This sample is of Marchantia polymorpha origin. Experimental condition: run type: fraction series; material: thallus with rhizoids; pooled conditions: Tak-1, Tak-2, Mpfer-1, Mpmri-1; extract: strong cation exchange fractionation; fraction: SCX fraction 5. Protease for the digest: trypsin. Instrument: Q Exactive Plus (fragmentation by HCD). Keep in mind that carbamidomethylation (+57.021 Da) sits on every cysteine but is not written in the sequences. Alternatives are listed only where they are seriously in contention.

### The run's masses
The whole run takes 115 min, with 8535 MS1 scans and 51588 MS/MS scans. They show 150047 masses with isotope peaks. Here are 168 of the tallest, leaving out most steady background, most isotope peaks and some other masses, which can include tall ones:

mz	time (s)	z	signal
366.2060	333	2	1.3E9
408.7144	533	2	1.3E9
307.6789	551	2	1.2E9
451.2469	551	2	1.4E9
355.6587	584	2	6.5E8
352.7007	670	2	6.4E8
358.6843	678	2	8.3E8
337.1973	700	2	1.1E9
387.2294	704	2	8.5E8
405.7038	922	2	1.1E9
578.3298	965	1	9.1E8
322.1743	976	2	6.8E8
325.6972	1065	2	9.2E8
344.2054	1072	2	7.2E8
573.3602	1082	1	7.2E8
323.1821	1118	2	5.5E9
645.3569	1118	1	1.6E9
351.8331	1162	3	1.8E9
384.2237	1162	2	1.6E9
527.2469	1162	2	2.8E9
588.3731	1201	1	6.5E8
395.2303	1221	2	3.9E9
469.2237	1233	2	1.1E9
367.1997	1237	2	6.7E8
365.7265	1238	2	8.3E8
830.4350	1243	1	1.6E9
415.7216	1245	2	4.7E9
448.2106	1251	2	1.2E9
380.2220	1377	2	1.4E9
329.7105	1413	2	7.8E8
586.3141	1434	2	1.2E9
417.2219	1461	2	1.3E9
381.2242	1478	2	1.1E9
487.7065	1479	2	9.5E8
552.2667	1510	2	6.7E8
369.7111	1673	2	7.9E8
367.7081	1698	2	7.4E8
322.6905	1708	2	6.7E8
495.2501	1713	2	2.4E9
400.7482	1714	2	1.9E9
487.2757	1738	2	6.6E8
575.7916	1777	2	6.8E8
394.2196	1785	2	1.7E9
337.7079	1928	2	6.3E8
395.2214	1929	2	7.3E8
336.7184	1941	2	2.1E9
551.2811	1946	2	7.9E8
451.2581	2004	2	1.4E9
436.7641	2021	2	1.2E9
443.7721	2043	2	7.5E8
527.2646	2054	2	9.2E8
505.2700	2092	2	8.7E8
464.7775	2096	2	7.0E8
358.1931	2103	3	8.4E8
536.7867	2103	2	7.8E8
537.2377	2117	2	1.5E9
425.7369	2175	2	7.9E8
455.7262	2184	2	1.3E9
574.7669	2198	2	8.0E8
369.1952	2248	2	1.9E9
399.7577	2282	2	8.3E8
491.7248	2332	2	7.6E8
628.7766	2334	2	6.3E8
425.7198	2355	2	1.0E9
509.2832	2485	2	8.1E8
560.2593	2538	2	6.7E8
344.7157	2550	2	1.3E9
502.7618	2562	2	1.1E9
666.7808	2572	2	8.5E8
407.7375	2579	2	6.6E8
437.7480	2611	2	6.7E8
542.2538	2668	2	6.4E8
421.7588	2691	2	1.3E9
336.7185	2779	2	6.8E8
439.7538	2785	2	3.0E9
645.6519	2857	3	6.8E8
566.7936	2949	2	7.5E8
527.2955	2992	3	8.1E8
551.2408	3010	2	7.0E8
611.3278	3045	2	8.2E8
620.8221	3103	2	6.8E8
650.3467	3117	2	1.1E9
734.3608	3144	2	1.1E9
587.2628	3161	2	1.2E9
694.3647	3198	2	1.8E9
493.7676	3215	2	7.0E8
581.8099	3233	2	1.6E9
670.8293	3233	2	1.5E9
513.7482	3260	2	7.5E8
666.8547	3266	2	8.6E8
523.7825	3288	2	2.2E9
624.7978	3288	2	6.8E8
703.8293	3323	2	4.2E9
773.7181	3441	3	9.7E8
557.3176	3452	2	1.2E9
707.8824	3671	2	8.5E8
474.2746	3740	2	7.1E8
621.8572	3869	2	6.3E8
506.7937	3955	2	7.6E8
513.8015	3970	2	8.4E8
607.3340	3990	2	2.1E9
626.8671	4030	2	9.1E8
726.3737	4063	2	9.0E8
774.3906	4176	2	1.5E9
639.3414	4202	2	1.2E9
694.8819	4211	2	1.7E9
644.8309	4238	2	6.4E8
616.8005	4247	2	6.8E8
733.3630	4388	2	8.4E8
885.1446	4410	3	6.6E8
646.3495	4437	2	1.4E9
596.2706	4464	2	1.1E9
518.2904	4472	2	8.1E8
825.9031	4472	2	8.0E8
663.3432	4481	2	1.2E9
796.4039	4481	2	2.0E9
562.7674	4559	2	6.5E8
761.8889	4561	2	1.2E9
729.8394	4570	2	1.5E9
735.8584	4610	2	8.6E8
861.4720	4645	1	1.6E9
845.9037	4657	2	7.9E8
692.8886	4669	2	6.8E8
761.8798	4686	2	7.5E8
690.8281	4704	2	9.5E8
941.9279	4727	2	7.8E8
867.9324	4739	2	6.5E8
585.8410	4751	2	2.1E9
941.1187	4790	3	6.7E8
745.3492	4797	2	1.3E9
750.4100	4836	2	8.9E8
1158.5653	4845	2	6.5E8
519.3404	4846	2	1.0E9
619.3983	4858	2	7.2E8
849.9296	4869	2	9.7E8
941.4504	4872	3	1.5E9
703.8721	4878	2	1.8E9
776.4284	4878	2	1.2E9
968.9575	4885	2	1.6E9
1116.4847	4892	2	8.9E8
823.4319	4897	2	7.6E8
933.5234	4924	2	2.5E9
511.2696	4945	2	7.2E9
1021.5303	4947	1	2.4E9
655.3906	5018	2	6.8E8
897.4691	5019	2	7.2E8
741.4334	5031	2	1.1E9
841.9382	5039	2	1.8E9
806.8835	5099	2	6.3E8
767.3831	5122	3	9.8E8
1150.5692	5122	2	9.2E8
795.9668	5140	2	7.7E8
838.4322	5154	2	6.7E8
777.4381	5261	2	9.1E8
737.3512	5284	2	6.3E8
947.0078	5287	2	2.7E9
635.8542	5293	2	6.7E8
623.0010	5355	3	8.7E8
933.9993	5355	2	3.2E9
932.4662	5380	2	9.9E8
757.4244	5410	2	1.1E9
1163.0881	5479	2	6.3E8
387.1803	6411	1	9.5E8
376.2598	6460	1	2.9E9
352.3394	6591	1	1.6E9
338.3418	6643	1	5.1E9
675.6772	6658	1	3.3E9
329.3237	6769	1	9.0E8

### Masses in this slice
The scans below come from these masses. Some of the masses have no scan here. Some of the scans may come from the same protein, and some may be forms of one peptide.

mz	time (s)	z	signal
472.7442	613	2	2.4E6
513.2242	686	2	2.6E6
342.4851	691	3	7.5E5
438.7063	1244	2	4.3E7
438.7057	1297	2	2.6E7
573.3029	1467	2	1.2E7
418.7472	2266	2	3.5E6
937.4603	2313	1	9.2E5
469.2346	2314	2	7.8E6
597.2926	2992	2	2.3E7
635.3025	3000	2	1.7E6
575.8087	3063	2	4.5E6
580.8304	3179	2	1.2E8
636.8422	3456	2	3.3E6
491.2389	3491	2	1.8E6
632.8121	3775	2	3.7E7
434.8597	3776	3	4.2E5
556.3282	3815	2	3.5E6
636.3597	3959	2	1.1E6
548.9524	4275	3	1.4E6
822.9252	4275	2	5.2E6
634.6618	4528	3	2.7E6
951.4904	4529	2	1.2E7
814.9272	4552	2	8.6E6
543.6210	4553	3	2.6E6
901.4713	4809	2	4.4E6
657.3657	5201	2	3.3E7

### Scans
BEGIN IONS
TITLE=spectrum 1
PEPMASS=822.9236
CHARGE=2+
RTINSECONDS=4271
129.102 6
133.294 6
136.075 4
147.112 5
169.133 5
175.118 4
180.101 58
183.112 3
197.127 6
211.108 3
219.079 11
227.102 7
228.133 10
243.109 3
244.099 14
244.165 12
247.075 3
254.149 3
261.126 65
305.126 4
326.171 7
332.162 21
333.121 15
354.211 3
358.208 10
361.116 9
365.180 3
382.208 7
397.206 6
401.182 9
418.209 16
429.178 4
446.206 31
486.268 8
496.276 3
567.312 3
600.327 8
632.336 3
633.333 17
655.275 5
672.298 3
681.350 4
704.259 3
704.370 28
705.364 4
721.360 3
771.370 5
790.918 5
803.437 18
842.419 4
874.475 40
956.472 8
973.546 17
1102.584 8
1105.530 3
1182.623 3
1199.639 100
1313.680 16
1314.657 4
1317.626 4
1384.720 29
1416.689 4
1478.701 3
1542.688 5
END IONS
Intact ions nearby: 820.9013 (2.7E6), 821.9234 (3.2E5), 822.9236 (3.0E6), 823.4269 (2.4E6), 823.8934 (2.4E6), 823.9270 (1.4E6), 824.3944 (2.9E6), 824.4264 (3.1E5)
Fragment matches: y1+ +K = 147.112 | y2+ +P = 244.165 | y3+ +N = 358.208 | y4+ +Q = 486.268 | y5+ +F = 633.333 | y6+ +A = 704.370 | y7+ +V = 803.437 | y8+ +A = 874.475 | y9+ +V = 973.546 | y10+ +E = 1102.584 | y11+ +P = 1199.639 | y11++ = 600.327 | y12+ +N = 1313.680 | y13+ +A = 1384.720 | b2+ +IM(ox) = 261.126 | b3+ +A = 332.162 | b4+ +N = 446.206 | b6+ +PE = 672.298 | b7+ +V = 771.370 | y1-H2O+ = 129.102 | y11-NH3+ = 1182.623 | b2-CH4SO+ = 197.127 | b4-CH4SO+ = 382.208 | b4-NH3+ = 429.178 | b6-NH3+ = 655.275 | a4+ = 418.209 | prec-CH4SO++ = 790.918 | int(M(ox)A) = 219.079 | int(PE) = 227.102 | int(QN) = 243.109 | int(PEV) = 326.171 | int(M(ox)AN) = 333.121 | int(PEVA) = 397.206 | int(PEVAV) = 496.276 | int(PEVAVA) = 567.312
Interpretation: IM(ox)ANPEVAVAFQNPK
Match probability: 0.99
Source protein: Protein TIC 40, chloroplastic (Mp_3g00830, A0AAF6AW14)

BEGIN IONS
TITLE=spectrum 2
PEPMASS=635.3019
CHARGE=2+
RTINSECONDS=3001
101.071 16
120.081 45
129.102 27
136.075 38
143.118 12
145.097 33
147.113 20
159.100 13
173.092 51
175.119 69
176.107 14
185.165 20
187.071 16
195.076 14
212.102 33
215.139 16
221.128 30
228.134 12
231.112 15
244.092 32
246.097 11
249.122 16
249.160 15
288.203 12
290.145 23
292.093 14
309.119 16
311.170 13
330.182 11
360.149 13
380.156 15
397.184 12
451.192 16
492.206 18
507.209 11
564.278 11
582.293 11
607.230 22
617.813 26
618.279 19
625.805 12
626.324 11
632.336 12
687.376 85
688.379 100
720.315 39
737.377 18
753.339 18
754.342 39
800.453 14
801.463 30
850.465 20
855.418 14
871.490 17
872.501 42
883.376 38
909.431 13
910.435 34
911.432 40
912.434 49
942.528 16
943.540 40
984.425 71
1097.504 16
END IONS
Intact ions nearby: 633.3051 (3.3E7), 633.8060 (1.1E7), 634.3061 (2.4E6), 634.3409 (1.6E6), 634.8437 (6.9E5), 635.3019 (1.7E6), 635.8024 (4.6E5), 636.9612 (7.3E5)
Fragment matches: y1+ +R = 175.119 | y2+ +D = 290.145 | y4+ +SD = 492.206 | y5+ +D = 607.230 | y6+ +I = 720.315 | y7+ +Y = 883.376 | y8+ +T = 984.425 | y9+ +I = 1097.504 | b2+ +TA = 173.092 | a2+ = 145.097 | Y immonium = 136.075
Interpretation: TAITYIDSDDR
Match probability: 0.99
Source protein: Plasma membrane ATPase (Mp_4g06820, A0AAF6B760)

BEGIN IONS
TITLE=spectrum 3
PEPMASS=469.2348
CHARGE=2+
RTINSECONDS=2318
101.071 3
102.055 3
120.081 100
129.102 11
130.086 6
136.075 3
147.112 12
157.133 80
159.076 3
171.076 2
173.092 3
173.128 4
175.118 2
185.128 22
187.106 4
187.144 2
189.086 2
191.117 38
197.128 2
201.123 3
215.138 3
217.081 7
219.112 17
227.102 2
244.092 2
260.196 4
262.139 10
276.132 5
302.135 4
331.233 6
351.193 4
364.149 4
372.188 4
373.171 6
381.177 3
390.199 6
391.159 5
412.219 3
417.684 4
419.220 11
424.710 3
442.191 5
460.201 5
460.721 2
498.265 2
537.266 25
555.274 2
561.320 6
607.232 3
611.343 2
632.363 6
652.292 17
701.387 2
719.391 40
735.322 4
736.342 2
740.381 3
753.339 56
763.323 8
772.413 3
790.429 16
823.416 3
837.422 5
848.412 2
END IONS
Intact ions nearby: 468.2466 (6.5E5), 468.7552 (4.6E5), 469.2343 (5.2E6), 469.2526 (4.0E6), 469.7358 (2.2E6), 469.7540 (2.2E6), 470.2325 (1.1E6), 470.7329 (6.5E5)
Fragment matches: y1+ +K = 147.112 | y2+ +D = 262.139 | y3+ +Q = 390.199 | y4+ +F = 537.266 | y5+ +D = 652.292 | y6+ +T = 753.339 | b2+ +AL = 185.128 | y1-H2O+ = 129.102 | y1-NH3+ = 130.086 | y3-H2O+ = 372.188 | y3-NH3+ = 373.171 | y6-H2O+ = 735.322 | y7-H2O+ = 848.412 | y7-H2O++ = 424.710 | a2+ = 157.133 | prec-NH3++ = 460.721 | int(LT-CO) = 187.144 | int(TD-CO) = 189.086 | int(LT-H2O) = 197.128 | int(LT) = 215.138 | int(TD) = 217.081 | int(QD) = 244.092 | int(FQ) = 276.132 | int(TDF) = 364.149 | int(DFQ) = 391.159 | Q immonium = 101.071 | F immonium = 120.081
Interpretation: ALTDFQDK
Match probability: 0.99
Source protein: Glycosyl hydrolase family 88 (AXG93_2153s1000, A0A176WK29)
Probably co-isolated: FASATEALK/2 at m/z 469.25, with b2+ = 219.112 | y2+ = 260.196 | y3+ = 331.233 | y5+ = 561.320 | y6+ = 632.363 | y7+ = 719.391 | y8+ = 790.429

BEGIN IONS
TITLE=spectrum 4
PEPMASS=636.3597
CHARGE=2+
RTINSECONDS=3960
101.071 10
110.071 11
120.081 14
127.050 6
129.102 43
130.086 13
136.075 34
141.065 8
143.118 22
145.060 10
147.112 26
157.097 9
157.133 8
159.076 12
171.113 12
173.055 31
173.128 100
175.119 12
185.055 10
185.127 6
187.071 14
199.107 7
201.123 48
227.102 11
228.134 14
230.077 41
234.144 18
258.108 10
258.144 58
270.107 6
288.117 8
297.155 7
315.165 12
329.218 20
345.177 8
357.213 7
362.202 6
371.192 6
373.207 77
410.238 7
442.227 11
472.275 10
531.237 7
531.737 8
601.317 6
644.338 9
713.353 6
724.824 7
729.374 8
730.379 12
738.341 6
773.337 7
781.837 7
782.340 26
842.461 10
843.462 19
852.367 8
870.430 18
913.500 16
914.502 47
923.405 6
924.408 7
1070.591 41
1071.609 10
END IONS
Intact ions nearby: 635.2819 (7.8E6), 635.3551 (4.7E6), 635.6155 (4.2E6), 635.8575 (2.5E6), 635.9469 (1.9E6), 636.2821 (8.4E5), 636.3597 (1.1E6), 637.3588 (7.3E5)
Fragment matches: y1+ +K = 147.112 | y3+ +PE = 373.207 | y4+ +V = 472.275 | y5+ +E = 601.317 | y6+ +Q = 729.374 | y7+ +L = 842.461 | y8+ +A = 913.500 | b2+ +SL = 201.123 | b3+ +G = 258.144 | b4+ +V = 357.213 | y1-H2O+ = 129.102 | y1-NH3+ = 130.086 | b5-H2O+ = 410.238 | a2+ = 173.128 | a4+ = 329.218 | int(GVA) = 228.134 | int(LQE) = 371.192 | int(ALQE) = 442.227 | Q immonium = 101.071 | y6+ iso1 = 730.379 | y7+ iso1 = 843.462 | y8+ iso1 = 914.502
Interpretation: SLGVALQEVPEK selected as M+2
Match probability: 0.99
Source protein: Plasma membrane ATPase (Mp_4g06820, A0AAF6B760)

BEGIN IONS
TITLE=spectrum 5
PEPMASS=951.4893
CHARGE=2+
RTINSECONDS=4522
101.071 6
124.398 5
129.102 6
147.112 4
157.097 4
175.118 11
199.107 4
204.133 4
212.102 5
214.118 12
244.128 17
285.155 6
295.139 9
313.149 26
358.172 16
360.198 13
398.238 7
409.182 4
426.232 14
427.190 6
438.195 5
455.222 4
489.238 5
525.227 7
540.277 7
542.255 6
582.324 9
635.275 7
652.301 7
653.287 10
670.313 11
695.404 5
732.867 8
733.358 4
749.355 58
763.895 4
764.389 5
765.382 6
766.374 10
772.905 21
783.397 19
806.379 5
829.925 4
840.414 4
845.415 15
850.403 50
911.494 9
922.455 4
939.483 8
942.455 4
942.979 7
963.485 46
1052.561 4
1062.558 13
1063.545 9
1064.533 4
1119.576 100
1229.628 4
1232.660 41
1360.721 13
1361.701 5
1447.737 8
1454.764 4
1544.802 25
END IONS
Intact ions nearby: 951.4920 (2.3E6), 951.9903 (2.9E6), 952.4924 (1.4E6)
Fragment matches: y1+ +R = 175.118 | y3+ +GQ = 360.198 | y4+ +E = 489.238 | y5+ +Y = 652.301 | y6+ +P = 749.355 | y7+ +T = 850.403 | y8+ +I = 963.485 | y9+ +V = 1062.558 | y10+ +G = 1119.576 | y11+ +I = 1232.660 | y12+ +Q = 1360.721 | y13+ +S = 1447.737 | y14+ +P = 1544.802 | y14++ = 772.905 | y15++ +N = 829.925 | b3+ +SGV = 244.128 | b4+ +N = 358.172 | b5+ +P = 455.222 | b6+ +S = 542.255 | b7+ +Q = 670.313 | b8+ +I = 783.397 | b9+ +G = 840.414 | b10+ +V = 939.483 | b11+ +I = 1052.561 | y5-NH3+ = 635.275 | y14-H2O++ = 763.895 | y14-NH3++ = 764.389 | b5-NH3+ = 438.195 | b6-NH3+ = 525.227 | b7-NH3+ = 653.287 | b8-H2O+ = 765.382 | b8-NH3+ = 766.374 | b10-NH3+ = 922.455 | a10+ = 911.494 | prec-NH3++ = 942.979 | int(GV-CO) = 129.102 | int(GV) = 157.097 | int(TP) = 199.107 | int(NP) = 212.102 | int(VN) = 214.118 | int(PSQ-H2O) = 295.139 | int(PSQ) = 313.149 | int(QIGV) = 398.238 | int(PSQI) = 426.232 | int(NPSQ) = 427.190 | int(PSQIGV) = 582.324 | Q immonium = 101.071
Interpretation: SGVNPSQIGVITPYEGQR
Match probability: 0.99
Source protein: Helicase ATP-binding domain-containing protein (Mp_1g01200, A0AAF6AK87)

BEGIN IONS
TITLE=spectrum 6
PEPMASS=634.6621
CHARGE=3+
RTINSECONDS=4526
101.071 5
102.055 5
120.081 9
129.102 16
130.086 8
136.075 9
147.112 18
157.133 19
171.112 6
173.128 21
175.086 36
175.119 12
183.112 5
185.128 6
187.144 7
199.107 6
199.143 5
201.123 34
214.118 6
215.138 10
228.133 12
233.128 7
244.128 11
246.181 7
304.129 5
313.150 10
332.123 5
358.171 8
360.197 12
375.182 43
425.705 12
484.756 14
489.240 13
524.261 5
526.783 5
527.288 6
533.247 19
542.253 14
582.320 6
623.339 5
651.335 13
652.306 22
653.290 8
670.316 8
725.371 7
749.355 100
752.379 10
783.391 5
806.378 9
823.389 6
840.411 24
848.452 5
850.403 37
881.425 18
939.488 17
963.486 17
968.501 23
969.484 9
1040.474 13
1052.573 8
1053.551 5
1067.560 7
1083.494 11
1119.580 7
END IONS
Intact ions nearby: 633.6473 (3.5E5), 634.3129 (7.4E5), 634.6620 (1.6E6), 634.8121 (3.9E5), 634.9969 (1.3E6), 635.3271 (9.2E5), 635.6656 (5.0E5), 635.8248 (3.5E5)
Same neutral mass as scan 5, in a different charge state and at about the same time. Recurring here: scan 5's y1+, y3+, y4+, y5+, y6+, y7+, y8+ and y10+.
Fragment matches: y1+ +R = 175.119 | y3+ +GQ = 360.197 | y4+ +E = 489.240 | y5+ +Y = 652.306 | y6+ +P = 749.355 | y6++ = 375.182 | y7+ +T = 850.403 | y7++ = 425.705 | y8+ +I = 963.486 | y10+ +GV = 1119.580 | b3+ +SGV = 244.128 | b4+ +N = 358.171 | b6+ +PS = 542.253 | b7+ +Q = 670.316 | b8+ +I = 783.391 | b9+ +G = 840.411 | b10+ +V = 939.488 | b11+ +I = 1052.573 | b7-NH3+ = 653.290 | b9-NH3+ = 823.389 | int(IG) = 171.112 | int(IT-CO) = 187.144 | int(TP) = 199.107 | int(VN) = 214.118 | int(IT) = 215.138 | int(PSQ) = 313.150 | int(PSQIGV) = 582.320 | Q immonium = 101.071 | E immonium = 102.055 | Y immonium = 136.075
Interpretation: SGVNPSQIGVITPYEGQR
Match probability: 0.99
Source protein: Helicase ATP-binding domain-containing protein (Mp_1g01200, A0AAF6AK87)

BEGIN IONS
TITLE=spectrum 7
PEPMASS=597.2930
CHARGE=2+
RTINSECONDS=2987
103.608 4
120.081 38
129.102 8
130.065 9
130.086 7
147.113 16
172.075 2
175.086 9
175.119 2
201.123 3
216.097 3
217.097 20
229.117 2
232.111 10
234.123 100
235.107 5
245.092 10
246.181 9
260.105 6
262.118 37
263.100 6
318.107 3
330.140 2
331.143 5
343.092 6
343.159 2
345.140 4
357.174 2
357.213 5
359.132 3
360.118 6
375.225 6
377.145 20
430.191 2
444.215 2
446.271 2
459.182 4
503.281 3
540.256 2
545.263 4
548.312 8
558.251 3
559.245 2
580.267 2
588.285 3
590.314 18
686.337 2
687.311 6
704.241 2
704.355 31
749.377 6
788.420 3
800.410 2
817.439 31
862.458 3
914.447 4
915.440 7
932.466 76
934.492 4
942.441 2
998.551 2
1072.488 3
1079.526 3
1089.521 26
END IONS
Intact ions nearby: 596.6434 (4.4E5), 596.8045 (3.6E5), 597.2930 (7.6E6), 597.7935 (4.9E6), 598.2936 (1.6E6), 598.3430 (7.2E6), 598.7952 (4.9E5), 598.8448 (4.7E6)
Fragment matches: y1+ +K = 147.113 | y2+ +V = 246.181 | y3+ +E = 375.225 | y4+ +Q = 503.281 | y5+ +S = 590.314 | y6+ +N = 704.355 | y7+ +L = 817.439 | y8+ +D = 932.466 | y9+ +F = 1079.526 | b2+ +NF = 262.118 | b3+ +D = 377.145 | y1-H2O+ = 129.102 | y1-NH3+ = 130.086 | y3-H2O+ = 357.213 | y7-NH3+ = 800.410 | y8-NH3+ = 915.440 | b2-NH3+ = 245.092 | b3-H2O+ = 359.132 | b3-NH3+ = 360.118 | a2+ = 234.123 | prec-H2O++ = 588.285 | int(DL-CO) = 201.123 | int(SQ) = 216.097 | int(DL) = 229.117 | int(FD-CO) = 235.107 | int(FD) = 263.100 | int(NSQ) = 330.140 | int(DLN) = 343.159 | int(SQE) = 345.140 | int(QEV) = 357.174 | int(DLNS) = 430.191 | int(NSQE) = 459.182 | F immonium = 120.081
Interpretation: NFDLNSQEVK
Match probability: 0.99
Source protein: Protein TIC 40, chloroplastic (Mp_3g00830, A0AAF6AW14)
Probably co-isolated: CVAISTDASLR/2 at m/z 596.80, with y1+ = 175.119 | b2+ = 260.105 | b3+ = 331.143 | y4+ = 446.271 | y7+ = 749.377 | y8+ = 862.458

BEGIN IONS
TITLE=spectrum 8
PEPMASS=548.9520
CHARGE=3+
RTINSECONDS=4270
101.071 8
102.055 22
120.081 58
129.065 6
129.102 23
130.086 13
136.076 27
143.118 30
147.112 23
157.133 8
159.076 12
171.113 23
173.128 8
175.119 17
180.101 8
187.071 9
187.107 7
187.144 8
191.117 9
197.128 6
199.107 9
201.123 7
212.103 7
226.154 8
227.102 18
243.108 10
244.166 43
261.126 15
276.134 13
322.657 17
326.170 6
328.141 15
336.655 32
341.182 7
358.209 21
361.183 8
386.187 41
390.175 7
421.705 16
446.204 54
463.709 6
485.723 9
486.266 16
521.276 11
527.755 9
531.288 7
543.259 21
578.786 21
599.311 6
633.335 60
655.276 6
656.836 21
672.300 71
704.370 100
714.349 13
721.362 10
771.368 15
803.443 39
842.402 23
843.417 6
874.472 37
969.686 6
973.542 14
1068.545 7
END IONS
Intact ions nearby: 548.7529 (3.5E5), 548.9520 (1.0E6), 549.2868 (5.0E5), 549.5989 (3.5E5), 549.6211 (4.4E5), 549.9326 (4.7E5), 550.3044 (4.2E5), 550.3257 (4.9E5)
Same neutral mass as scan 1, at another charge and at about the same time. Shared peaks include scan 1's y2+, y3+, y4+, y5+, y6+, y7+, y8+ and y9+.
Fragment matches: y1+ +K = 147.112 | y2+ +P = 244.166 | y3+ +N = 358.209 | y4+ +Q = 486.266 | y5+ +F = 633.335 | y6+ +A = 704.370 | y7+ +V = 803.443 | y8+ +A = 874.472 | y9+ +V = 973.542 | b2+ +IM(ox) = 261.126 | b4+ +AN = 446.204 | b5+ +P = 543.259 | b6+ +E = 672.300 | b7+ +V = 771.368 | b8+ +A = 842.402 | y1-H2O+ = 129.102 | y1-NH3+ = 130.086 | y2-H2O+ = 226.154 | y3-NH3+ = 341.182 | b2-CH4SO+ = 197.128 | b6-NH3+ = 655.276 | int(VA-CO) = 143.118 | int(VA) = 171.113 | int(PE-CO) = 199.107 | int(NP) = 212.103 | int(PE) = 227.102 | int(QN) = 243.108 | int(FQ) = 276.134 | int(PEV) = 326.170 | int(FQN) = 390.175 | Q immonium = 101.071 | E immonium = 102.055 | F immonium = 120.081
Interpretation: IM(ox)ANPEVAVAFQNPK
Match probability: 0.99
Source protein: Protein TIC 40, chloroplastic (Mp_3g00830, A0AAF6AW14)

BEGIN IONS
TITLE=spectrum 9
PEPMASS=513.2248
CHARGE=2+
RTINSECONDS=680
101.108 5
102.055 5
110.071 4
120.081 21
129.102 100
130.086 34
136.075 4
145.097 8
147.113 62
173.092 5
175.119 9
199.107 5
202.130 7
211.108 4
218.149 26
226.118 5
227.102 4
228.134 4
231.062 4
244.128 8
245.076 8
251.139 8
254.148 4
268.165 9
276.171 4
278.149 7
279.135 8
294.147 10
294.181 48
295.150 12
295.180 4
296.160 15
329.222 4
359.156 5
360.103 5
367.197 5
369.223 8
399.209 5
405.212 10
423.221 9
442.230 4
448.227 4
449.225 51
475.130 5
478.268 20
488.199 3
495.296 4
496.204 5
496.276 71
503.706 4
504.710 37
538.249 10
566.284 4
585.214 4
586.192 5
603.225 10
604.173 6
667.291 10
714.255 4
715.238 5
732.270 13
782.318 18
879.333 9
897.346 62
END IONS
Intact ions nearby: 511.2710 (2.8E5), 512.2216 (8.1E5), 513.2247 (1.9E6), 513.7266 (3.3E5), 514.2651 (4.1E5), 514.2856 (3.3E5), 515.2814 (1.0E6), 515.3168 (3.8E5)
Fragment matches: y1+ +K = 147.113 | y2+ +F = 294.181 | y3+ +E = 423.221 | y4+ +D = 538.249 | y5+ +E = 667.291 | y6+ +D = 782.318 | y7+ +D = 897.346 | b2+ +KD = 244.128 | b3+ +D = 359.156 | b4+ +E = 488.199 | b5+ +D = 603.225 | b6+ +E = 732.270 | b7+ +F = 879.333 | y1-H2O+ = 129.102 | y1-NH3+ = 130.086 | y2-H2O+ = 276.171 | y3-H2O+ = 405.212 | b2-H2O+ = 226.118 | b2-NH3+ = 227.102 | b5-H2O+ = 585.214 | b5-NH3+ = 586.192 | b6-H2O+ = 714.255 | b6-NH3+ = 715.238 | a1+ = 101.108 | prec-NH3++ = 504.710 | int(DD) = 231.062 | int(DE) = 245.076 | int(DDE) = 360.103 | int(DDED) = 475.130 | E immonium = 102.055 | F immonium = 120.081
Interpretation: KDDEDEFK
Match probability: 0.99
Source protein: MalT-like TPR region domain-containing protein (AXG93_3384s1630, A0A176WF28)

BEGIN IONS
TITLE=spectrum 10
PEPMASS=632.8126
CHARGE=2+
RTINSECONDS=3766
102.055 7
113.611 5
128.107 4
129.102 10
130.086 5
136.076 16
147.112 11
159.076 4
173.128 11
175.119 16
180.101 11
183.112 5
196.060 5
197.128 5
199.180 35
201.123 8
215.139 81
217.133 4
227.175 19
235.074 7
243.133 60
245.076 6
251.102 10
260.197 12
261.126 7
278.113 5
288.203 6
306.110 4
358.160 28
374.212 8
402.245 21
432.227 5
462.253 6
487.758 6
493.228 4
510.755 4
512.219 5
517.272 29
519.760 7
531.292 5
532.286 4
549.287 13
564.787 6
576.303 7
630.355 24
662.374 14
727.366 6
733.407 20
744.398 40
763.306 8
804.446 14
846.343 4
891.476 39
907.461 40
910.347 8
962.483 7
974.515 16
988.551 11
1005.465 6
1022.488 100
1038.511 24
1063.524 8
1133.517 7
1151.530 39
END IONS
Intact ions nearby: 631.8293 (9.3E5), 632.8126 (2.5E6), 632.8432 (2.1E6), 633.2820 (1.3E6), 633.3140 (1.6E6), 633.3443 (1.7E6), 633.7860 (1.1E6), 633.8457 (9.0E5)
Fragment matches: y1+ +R = 175.119 | y2+ +I = 288.203 | y3+ +N = 402.245 | y4+ +D = 517.272 | y5+ +L = 630.355 | y6+ +N = 744.398 | y7+ +Y = 907.461 | y8+ +D = 1022.488 | y9+ +E = 1151.530 | b2+ +IE = 243.133 | b3+ +D = 358.160 | y6-NH3+ = 727.366 | y8-NH3+ = 1005.465 | y9-H2O+ = 1133.517 | b7-NH3+ = 846.343 | a2+ = 215.139 | int(ED) = 245.076 | int(YN) = 278.113 | E immonium = 102.055 | Y immonium = 136.076
Interpretation: IEDYNLDNIR
Match probability: 0.99
Source protein: Glycosyl hydrolase family 88 (AXG93_2153s1000, A0A176WK29)
Probably co-isolated: ILM(ox)SAALSSDLK/2 at m/z 632.85, with y1+ = 147.112 | b2+ = 227.175 | y2+ = 260.197 | b3+ = 374.212 | y4+ = 462.253 | y5+ = 549.287 | y6+ = 662.374 | y7+ = 733.407 | y8+ = 804.446 | y9+ = 891.476 | y10+ = 1038.511

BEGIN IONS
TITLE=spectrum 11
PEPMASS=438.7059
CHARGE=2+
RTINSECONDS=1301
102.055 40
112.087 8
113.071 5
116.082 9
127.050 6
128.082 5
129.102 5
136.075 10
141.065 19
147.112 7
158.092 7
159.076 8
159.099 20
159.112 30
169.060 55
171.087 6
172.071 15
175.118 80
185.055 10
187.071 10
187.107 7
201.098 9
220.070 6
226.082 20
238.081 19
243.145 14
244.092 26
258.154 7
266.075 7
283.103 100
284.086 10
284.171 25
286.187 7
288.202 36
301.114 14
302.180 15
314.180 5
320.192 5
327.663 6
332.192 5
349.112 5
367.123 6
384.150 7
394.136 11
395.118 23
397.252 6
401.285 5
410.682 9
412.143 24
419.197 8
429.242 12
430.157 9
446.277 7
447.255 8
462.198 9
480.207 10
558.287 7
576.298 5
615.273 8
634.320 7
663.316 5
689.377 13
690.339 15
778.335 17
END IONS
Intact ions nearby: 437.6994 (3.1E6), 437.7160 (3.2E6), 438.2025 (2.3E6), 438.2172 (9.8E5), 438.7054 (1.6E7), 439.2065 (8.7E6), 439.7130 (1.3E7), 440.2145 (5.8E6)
Fragment matches: y1+ +K = 147.112 | y2+ +H = 284.171 | y5+ +GYW = 690.339 | b2+ +EG = 187.071 | b3+ +G = 244.092 | y1-H2O+ = 129.102 | b2-H2O+ = 169.060 | b3-H2O+ = 226.082 | a1+ = 102.055 | a2+ = 159.076 | Y immonium = 136.075
Interpretation: EGGYWHK
Match probability: 0.60
Other possibilities: other, 0.40
Source protein: Glycosyl hydrolase family 88 (AXG93_2153s1000, A0A176WK29), if the peptide is right

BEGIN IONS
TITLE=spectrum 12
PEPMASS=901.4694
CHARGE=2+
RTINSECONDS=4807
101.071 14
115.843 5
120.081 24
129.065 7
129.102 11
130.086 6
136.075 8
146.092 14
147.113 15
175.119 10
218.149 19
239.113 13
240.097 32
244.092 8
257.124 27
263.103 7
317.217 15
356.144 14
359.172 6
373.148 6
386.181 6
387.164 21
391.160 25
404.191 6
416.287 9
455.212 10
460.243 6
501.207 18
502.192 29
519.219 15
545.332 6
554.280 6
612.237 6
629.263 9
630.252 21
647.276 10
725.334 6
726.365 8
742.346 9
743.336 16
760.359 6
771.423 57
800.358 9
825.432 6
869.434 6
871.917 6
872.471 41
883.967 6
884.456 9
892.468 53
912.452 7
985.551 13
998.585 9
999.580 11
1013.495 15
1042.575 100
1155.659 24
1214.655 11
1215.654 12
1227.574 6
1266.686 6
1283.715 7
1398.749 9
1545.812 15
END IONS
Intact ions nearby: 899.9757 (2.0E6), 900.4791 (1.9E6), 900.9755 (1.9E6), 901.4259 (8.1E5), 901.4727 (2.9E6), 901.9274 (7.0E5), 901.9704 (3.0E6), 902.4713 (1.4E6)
Fragment matches: y1+ +K = 147.113 | y2+ +A = 218.149 | y3+ +V = 317.217 | y4+ +V = 416.287 | y5+ +E = 545.332 | y7+ +PE = 771.423 | y8+ +T = 872.471 | y9+ +L = 985.551 | y10+ +G = 1042.575 | y11+ +I = 1155.659 | y12+ +Q = 1283.715 | y13+ +D = 1398.749 | y14+ +F = 1545.812 | b2+ +QQ = 257.124 | b3+ +F = 404.191 | b4+ +D = 519.219 | b5+ +Q = 647.276 | b6+ +I = 760.359 | y1-H2O+ = 129.102 | y1-NH3+ = 130.086 | y12-NH3+ = 1266.686 | b2-H2O+ = 239.113 | b2-NH3+ = 240.097 | b3-H2O+ = 386.181 | b3-NH3+ = 387.164 | b4-H2O+ = 501.207 | b4-NH3+ = 502.192 | b5-H2O+ = 629.263 | b5-NH3+ = 630.252 | b6-H2O+ = 742.346 | b6-NH3+ = 743.336 | b7-NH3+ = 800.358 | b8-H2O+ = 912.452 | b9-H2O+ = 1013.495 | a1+ = 101.071 | prec-H2O++ = 892.468 | int(DQ) = 244.092 | int(FD) = 263.103 | int(PEE) = 356.144 | int(QFD) = 391.160 | int(PEEV) = 455.212 | int(PEEVV) = 554.280 | F immonium = 120.081
Interpretation: QQFDQIGLTPEEVVAK
Match probability: 0.99
Source protein: Protein TIC 40, chloroplastic (Mp_3g00830, A0AAF6AW14)

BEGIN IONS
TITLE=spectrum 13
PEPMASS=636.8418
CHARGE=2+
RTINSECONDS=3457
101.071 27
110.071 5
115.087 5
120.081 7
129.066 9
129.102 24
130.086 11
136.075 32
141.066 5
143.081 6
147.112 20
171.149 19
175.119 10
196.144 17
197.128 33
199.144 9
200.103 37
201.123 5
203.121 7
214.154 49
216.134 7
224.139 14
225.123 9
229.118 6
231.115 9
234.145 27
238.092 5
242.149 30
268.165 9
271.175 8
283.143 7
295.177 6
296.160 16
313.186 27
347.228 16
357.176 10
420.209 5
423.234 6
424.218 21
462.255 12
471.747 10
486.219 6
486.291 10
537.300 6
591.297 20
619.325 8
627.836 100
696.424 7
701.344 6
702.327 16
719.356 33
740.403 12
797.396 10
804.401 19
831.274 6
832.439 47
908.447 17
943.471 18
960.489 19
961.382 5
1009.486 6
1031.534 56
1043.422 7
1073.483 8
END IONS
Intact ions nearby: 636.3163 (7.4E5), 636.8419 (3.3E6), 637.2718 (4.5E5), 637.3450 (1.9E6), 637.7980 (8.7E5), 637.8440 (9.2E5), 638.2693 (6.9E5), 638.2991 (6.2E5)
Fragment matches: y1+ +K = 147.112 | y2+ +S = 234.145 | y3+ +L = 347.228 | y4+ +D = 462.255 | y5+ +E = 591.297 | y6+ +Q = 719.356 | y7+ +L = 832.439 | y8+ +Q = 960.489 | y9+ +A = 1031.534 | b2+ +QL = 242.149 | b3+ +A = 313.186 | y1-H2O+ = 129.102 | y1-NH3+ = 130.086 | y2-H2O+ = 216.134 | y6-H2O+ = 701.344 | y6-NH3+ = 702.327 | y8-NH3+ = 943.471 | y8-H2O++ = 471.747 | b2-H2O+ = 224.139 | b2-NH3+ = 225.123 | b3-H2O+ = 295.177 | b3-NH3+ = 296.160 | b4-H2O+ = 423.234 | b4-NH3+ = 424.218 | b5-NH3+ = 537.300 | b8-H2O+ = 908.447 | a1+ = 101.071 | a2+ = 214.154 | prec-H2O++ = 627.836 | int(AQ) = 200.103 | int(LS) = 201.123 | int(DL) = 229.118 | int(LQED) = 486.219
Interpretation: QLAQLQEDLSK
Match probability: 0.99
Source protein: Rieske domain-containing protein (Mp_4g21140, A0AAF6BC78)

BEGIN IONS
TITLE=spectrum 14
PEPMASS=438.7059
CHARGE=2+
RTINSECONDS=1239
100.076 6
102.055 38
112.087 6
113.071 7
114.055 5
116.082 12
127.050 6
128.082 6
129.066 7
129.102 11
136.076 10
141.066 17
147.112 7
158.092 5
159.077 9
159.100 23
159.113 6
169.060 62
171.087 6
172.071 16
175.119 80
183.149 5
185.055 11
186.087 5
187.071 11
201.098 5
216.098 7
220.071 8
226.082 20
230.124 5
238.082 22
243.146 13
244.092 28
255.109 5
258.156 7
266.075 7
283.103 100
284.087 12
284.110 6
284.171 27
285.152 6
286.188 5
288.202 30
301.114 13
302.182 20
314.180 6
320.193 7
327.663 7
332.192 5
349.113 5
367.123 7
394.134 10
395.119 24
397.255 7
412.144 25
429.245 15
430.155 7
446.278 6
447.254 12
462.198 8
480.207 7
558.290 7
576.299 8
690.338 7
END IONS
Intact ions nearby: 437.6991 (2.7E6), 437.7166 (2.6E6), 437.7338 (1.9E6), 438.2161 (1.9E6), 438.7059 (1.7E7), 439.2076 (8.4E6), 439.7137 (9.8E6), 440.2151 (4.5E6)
Fragment matches: y1+ +K = 147.112 | y2+ +H = 284.171 | y5+ +GYW = 690.338 | b2+ +EG = 187.071 | b3+ +G = 244.092 | y1-H2O+ = 129.102 | b2-H2O+ = 169.060 | b3-H2O+ = 226.082 | a1+ = 102.055 | a2+ = 159.077 | a3+ = 216.098 | Y immonium = 136.076
Interpretation: EGGYWHK
Match probability: 0.85
Other possibilities: other, 0.15
Source protein: Glycosyl hydrolase family 88 (AXG93_2153s1000, A0A176WK29)

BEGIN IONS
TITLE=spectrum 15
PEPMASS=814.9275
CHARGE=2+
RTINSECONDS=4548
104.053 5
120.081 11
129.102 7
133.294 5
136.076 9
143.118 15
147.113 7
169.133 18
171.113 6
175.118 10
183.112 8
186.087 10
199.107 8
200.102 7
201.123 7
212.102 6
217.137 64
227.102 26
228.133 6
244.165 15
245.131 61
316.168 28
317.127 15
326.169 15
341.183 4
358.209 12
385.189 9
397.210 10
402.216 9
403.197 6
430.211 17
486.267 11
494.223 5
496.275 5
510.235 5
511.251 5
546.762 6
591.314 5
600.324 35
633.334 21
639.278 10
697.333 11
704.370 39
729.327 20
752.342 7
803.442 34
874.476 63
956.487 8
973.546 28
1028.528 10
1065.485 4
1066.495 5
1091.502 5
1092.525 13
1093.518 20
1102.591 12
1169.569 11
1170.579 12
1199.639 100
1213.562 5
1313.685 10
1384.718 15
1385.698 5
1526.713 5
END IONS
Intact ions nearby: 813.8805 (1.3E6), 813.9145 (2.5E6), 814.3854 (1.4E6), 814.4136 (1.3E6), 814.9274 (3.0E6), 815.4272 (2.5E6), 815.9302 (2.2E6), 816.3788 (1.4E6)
Relative to scan 1, the neutral mass is about 15.99 Da lighter. Shared peaks include that scan's y7+, y8+, y9+, y10+, y11+, y11++, y12+ and y13+. Moved by the same mass: scan 1's b2+ to 245.131, b3+ to 316.168, b4+ to 430.211.
Fragment matches: y1+ +K = 147.113 | y2+ +P = 244.165 | y3+ +N = 358.209 | y4+ +Q = 486.267 | y5+ +F = 633.334 | y6+ +A = 704.370 | y7+ +V = 803.442 | y8+ +A = 874.476 | y9+ +V = 973.546 | y10+ +E = 1102.591 | y11+ +P = 1199.639 | y11++ = 600.324 | y12+ +N = 1313.685 | y13+ +A = 1384.718 | b2+ +IM = 245.131 | b3+ +A = 316.168 | b4+ +N = 430.211 | b13+ = 1385.698 | y1-H2O+ = 129.102 | y3-NH3+ = 341.183 | y11-H2O++ = 591.314 | b5-NH3+ = 510.235 | b6-NH3+ = 639.278 | a2+ = 217.137 | a4+ = 402.216 | int(VA-CO) = 143.118 | int(VA) = 171.113 | int(AN) = 186.087 | int(PE-CO) = 199.107 | int(NP) = 212.102 | int(PE) = 227.102 | int(MAN) = 317.127 | int(PEV) = 326.169 | int(PEVA) = 397.210 | int(PEVAV) = 496.275 | M immonium = 104.053 | F immonium = 120.081
Interpretation: IMANPEVAVAFQNPK
Match probability: 0.99
Source protein: Protein TIC 40, chloroplastic (Mp_3g00830, A0AAF6AW14)

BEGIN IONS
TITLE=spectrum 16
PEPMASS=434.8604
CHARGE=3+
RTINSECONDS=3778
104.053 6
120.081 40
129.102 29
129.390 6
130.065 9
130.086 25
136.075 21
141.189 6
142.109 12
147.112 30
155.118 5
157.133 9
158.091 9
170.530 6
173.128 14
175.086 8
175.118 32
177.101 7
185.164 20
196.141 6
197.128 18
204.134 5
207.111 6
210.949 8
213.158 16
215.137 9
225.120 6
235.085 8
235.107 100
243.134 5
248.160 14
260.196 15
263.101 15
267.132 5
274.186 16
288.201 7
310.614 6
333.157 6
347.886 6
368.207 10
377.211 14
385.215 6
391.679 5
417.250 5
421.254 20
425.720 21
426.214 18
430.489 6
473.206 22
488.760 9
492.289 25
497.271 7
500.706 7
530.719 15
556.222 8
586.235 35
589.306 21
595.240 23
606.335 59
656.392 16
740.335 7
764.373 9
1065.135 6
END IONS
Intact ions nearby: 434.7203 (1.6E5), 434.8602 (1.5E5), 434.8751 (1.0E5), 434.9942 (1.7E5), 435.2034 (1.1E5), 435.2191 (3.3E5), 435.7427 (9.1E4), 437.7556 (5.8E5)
Relative to scan 10, this peptide measures about 37.95 Da heavier. The peaks in common include that scan's b2+, y1+ and y2+.
Fragment matches: y1+ +R = 175.118 | y2+ +I = 288.201 | y6++ = 391.679 | y7++ +Y = 473.206 | y8++ +D = 530.719 | y9++ +E = 595.240 | b2+ +IE = 243.134 | y1-NH3+ = 158.091 | y3-NH3+ = 385.215 | y9-H2O++ = 586.235 | b2-H2O+ = 225.120 | a2+ = 215.137 | Y immonium = 136.075
Interpretation: IEDYNLDNIR plus a potassium ion in place of a proton (+37.956 Da), site not determined
Match probability: 0.90
Source protein: Glycosyl hydrolase family 88 (AXG93_2153s1000, A0A176WK29)

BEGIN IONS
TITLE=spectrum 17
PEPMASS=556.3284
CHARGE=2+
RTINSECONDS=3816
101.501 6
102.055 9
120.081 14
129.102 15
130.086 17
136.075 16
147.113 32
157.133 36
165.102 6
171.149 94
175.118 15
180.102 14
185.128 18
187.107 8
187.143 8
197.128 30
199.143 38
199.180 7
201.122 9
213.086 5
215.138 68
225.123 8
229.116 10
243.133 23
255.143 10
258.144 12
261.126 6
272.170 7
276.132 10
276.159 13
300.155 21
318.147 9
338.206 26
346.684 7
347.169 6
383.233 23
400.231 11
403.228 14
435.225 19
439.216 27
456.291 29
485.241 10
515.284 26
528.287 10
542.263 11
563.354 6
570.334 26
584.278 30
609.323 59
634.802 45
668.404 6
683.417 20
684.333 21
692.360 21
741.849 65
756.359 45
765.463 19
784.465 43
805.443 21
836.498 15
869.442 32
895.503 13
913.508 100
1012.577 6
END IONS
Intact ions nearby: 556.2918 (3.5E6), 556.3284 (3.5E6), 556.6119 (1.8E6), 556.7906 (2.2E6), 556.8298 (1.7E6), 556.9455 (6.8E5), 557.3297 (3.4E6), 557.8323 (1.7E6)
Fragment matches: y1+ +R = 175.118 | y4+ +PLA = 456.291 | y5+ +N = 570.334 | y6+ +L = 683.417 | y7+ +T = 784.465 | y8+ +E = 913.508 | y9+ +V = 1012.577 | b2+ +VV = 199.143 | y8-H2O+ = 895.503 | a2+ = 171.149 | E immonium = 102.055
Interpretation: VVETLNPLAR
Match probability: 0.99
Source protein: Rieske domain-containing protein (Mp_4g21140, A0AAF6BC78)

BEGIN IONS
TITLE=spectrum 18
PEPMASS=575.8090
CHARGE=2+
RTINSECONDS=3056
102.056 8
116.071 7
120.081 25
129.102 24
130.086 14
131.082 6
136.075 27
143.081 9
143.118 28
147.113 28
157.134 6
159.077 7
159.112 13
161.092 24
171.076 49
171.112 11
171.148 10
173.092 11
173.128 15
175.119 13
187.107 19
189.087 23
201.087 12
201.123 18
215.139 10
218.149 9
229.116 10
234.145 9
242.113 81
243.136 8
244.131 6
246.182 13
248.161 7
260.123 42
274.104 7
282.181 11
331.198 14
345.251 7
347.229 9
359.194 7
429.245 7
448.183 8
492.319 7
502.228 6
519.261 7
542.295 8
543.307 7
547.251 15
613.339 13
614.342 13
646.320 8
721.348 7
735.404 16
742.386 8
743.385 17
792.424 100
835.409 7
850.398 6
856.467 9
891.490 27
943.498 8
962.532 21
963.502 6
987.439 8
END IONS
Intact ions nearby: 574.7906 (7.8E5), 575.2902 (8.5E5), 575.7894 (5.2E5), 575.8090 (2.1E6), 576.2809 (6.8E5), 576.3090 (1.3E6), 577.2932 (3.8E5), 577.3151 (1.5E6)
Fragment matches: y1+ +K = 147.113 | y2+ +V = 246.182 | y3+ +V = 345.251 | y4+ +F = 492.319 | y7+ +GGE = 735.404 | y8+ +G = 792.424 | y9+ +V = 891.490 | y10+ +A = 962.532 | b2+ +TS = 189.087 | b3+ +A = 260.123 | b4+ +V = 359.194 | y1-H2O+ = 129.102 | y1-NH3+ = 130.086 | b2-H2O+ = 171.076 | b3-H2O+ = 242.113 | a2+ = 161.092 | a4+ = 331.198 | int(SA-CO) = 131.082 | int(AV-CO) = 143.118 | int(SA) = 159.077 | int(AV) = 171.112 | E immonium = 102.056 | F immonium = 120.081
Interpretation: TSAVGGGEFVVK
Match probability: 0.99
Source protein: Macro domain-containing protein (MARPO_0008s0106, A0A2R6XMK0)

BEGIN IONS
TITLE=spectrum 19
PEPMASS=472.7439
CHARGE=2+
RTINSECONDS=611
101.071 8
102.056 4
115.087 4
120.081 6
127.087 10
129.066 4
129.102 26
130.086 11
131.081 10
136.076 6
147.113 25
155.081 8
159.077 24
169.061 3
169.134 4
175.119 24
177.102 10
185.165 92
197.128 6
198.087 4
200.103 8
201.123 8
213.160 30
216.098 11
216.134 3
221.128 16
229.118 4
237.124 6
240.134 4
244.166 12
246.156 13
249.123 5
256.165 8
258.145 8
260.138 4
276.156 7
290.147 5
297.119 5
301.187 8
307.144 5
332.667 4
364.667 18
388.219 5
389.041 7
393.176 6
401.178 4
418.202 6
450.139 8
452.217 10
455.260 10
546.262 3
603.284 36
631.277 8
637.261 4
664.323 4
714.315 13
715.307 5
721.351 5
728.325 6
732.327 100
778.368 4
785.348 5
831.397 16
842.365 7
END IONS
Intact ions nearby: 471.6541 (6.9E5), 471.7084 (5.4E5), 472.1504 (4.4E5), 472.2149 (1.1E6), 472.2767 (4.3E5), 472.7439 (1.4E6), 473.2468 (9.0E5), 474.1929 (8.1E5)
Fragment matches: y1+ +R = 175.119 | y2+ +D = 290.147 | y3+ +Q = 418.202 | y4+ +Q = 546.262 | y5+ +G = 603.284 | y6+ +E = 732.327 | y7+ +V = 831.397 | b2+ +LV = 213.160 | y3-NH3+ = 401.178 | y6-H2O+ = 714.315 | a2+ = 185.165 | int(VE-CO) = 201.123 | int(VE) = 229.118 | Q immonium = 101.071 | E immonium = 102.056
Interpretation: LVEGQQDR
Match probability: 0.99
Source protein: Rieske domain-containing protein (Mp_4g21140, A0AAF6BC78)

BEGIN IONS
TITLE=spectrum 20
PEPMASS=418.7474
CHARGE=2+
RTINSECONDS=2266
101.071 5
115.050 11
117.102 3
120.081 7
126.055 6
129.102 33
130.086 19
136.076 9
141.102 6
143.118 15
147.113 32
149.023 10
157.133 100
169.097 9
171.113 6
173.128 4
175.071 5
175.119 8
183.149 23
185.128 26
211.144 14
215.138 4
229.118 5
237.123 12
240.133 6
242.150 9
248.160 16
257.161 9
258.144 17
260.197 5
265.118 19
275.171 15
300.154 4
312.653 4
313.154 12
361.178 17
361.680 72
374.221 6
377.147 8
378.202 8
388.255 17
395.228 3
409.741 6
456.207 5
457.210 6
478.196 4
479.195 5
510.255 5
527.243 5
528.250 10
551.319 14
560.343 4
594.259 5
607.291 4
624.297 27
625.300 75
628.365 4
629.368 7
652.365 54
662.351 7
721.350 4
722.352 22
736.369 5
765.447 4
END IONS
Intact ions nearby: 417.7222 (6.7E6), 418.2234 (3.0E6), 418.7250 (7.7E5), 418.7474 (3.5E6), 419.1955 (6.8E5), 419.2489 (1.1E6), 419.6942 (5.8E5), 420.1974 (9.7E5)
Fragment matches: y1+ +K = 147.113 | y2+ +Q = 275.171 | y3+ +L = 388.255 | y4+ +Y = 551.319 | y5+ +T = 652.365 | y6+ +L = 765.447 | b2+ +AL = 185.128 | y1-H2O+ = 129.102 | y1-NH3+ = 130.086 | y2-H2O+ = 257.161 | y2-NH3+ = 258.144 | y6-H2O++ = 374.221 | a2+ = 157.133 | prec-H2O++ = 409.741 | int(LTY) = 378.202 | Q immonium = 101.071 | Y immonium = 136.076
Interpretation: ALTYLQK
Match probability: 0.99
Source protein: MalT-like TPR region domain-containing protein (AXG93_3384s1630, A0A176WF28)

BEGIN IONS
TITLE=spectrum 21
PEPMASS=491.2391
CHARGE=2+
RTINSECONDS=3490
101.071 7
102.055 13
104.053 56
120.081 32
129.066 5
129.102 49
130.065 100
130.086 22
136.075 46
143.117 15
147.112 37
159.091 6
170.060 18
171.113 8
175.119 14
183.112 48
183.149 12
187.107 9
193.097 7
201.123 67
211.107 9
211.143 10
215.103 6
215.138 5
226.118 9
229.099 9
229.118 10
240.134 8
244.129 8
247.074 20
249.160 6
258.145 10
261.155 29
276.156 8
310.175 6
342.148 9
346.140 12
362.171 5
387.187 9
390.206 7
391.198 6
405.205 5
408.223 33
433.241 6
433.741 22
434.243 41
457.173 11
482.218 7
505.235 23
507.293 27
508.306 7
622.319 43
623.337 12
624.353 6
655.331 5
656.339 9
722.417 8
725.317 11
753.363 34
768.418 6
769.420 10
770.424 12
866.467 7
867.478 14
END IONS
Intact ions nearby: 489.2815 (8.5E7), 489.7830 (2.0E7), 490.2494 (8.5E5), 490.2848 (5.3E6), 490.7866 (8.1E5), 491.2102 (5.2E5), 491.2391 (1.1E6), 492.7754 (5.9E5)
Fragment matches: y1+ +K = 147.112 | y2+ +N = 261.155 | y3+ +F = 408.223 | y4+ +V = 507.293 | y5+ +D = 622.319 | y6+ +M = 753.363 | b2+ +EV = 229.118 | y1-H2O+ = 129.102 | y1-NH3+ = 130.086 | y2-NH3+ = 244.129 | y3-NH3+ = 391.198 | b2-H2O+ = 211.107 | b3-H2O+ = 342.148 | b4-H2O+ = 457.173 | a1+ = 102.055 | a2+ = 201.123 | int(VMD) = 346.140 | int(DVF) = 362.171 | M immonium = 104.053 | F immonium = 120.081
Interpretation: EVMDVFNK
Match probability: 0.99
Source protein: Protein TIC 40, chloroplastic (Mp_3g00830, A0AAF6AW14)

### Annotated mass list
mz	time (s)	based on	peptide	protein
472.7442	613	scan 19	LVEGQQDR	Rieske domain-containing protein (A0AAF6BC78)
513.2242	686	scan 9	KDDEDEFK	MalT-like TPR region domain-containing protein (A0A176WF28)
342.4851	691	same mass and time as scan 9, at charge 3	KDDEDEFK	MalT-like TPR region domain-containing protein (A0A176WF28)
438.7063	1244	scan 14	EGGYWHK	Glycosyl hydrolase family 88 (A0A176WK29)
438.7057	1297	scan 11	EGGYWHK (uncertain)	Glycosyl hydrolase family 88 (A0A176WK29), if the peptide is right
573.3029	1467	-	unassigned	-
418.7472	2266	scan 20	ALTYLQK	MalT-like TPR region domain-containing protein (A0A176WF28)
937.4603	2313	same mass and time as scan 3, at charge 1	ALTDFQDK	Glycosyl hydrolase family 88 (A0A176WK29)
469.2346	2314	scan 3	ALTDFQDK	Glycosyl hydrolase family 88 (A0A176WK29)
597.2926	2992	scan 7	NFDLNSQEVK	Protein TIC 40, chloroplastic (A0AAF6AW14)
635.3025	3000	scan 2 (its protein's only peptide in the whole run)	TAITYIDSDDR	Plasma membrane ATPase (A0AAF6B760) (rests on one peptide)
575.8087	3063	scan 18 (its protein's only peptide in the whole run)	TSAVGGGEFVVK	Macro domain-containing protein (A0A2R6XMK0) (rests on one peptide)
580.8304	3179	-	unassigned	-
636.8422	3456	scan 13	QLAQLQEDLSK	Rieske domain-containing protein (A0AAF6BC78)
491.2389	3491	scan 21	EVMDVFNK	Protein TIC 40, chloroplastic (A0AAF6AW14)
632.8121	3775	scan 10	IEDYNLDNIR	Glycosyl hydrolase family 88 (A0A176WK29)
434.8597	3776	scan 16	IEDYNLDNIR and a potassium ion in place of a proton (+37.956 Da), position not fixed by the fragments	Glycosyl hydrolase family 88 (A0A176WK29)
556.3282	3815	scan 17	VVETLNPLAR	Rieske domain-containing protein (A0AAF6BC78)
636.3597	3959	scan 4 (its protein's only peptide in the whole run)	SLGVALQEVPEK selected as M+2	Plasma membrane ATPase (A0AAF6B760) (rests on one peptide)
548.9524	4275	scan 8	IM(ox)ANPEVAVAFQNPK	Protein TIC 40, chloroplastic (A0AAF6AW14)
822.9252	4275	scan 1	IM(ox)ANPEVAVAFQNPK	Protein TIC 40, chloroplastic (A0AAF6AW14)
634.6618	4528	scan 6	SGVNPSQIGVITPYEGQR	Helicase ATP-binding domain-containing protein (A0AAF6AK87)
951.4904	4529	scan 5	SGVNPSQIGVITPYEGQR	Helicase ATP-binding domain-containing protein (A0AAF6AK87)
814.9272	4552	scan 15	IMANPEVAVAFQNPK	Protein TIC 40, chloroplastic (A0AAF6AW14)
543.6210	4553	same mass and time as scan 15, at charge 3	IMANPEVAVAFQNPK	Protein TIC 40, chloroplastic (A0AAF6AW14)
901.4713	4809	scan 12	QQFDQIGLTPEEVVAK	Protein TIC 40, chloroplastic (A0AAF6AW14)
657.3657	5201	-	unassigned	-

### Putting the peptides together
- Scans 1, 7, 8, 12, 15 and 21: 4 peptides of Protein TIC 40, chloroplastic (Mp_3g00830, A0AAF6AW14). These scans cover residues 377-417 and 440-447 of its 460 residues.
- Scans 2 and 4: 2 peptides of Plasma membrane ATPase (Mp_4g06820, A0AAF6B760). These scans cover residues 422-432 and 472-483 of its 877 residues.
- Scans 3, 10, 14 and 16: 3 peptides of Glycosyl hydrolase family 88 (AXG93_2153s1000, A0A176WK29). These scans cover residues 153-162, 198-204 and 320-327 of its 445 residues. Scan 11 may belong here too.
- Scans 9 and 20: 2 peptides of MalT-like TPR region domain-containing protein (AXG93_3384s1630, A0A176WF28). These scans cover residues 213-219 and 610-617 of its 640 residues.
- Scans 13, 17 and 19: 3 peptides of Rieske domain-containing protein (Mp_4g21140, A0AAF6BC78). These scans cover residues 170-179, 190-200 and 561-568 of its 609 residues.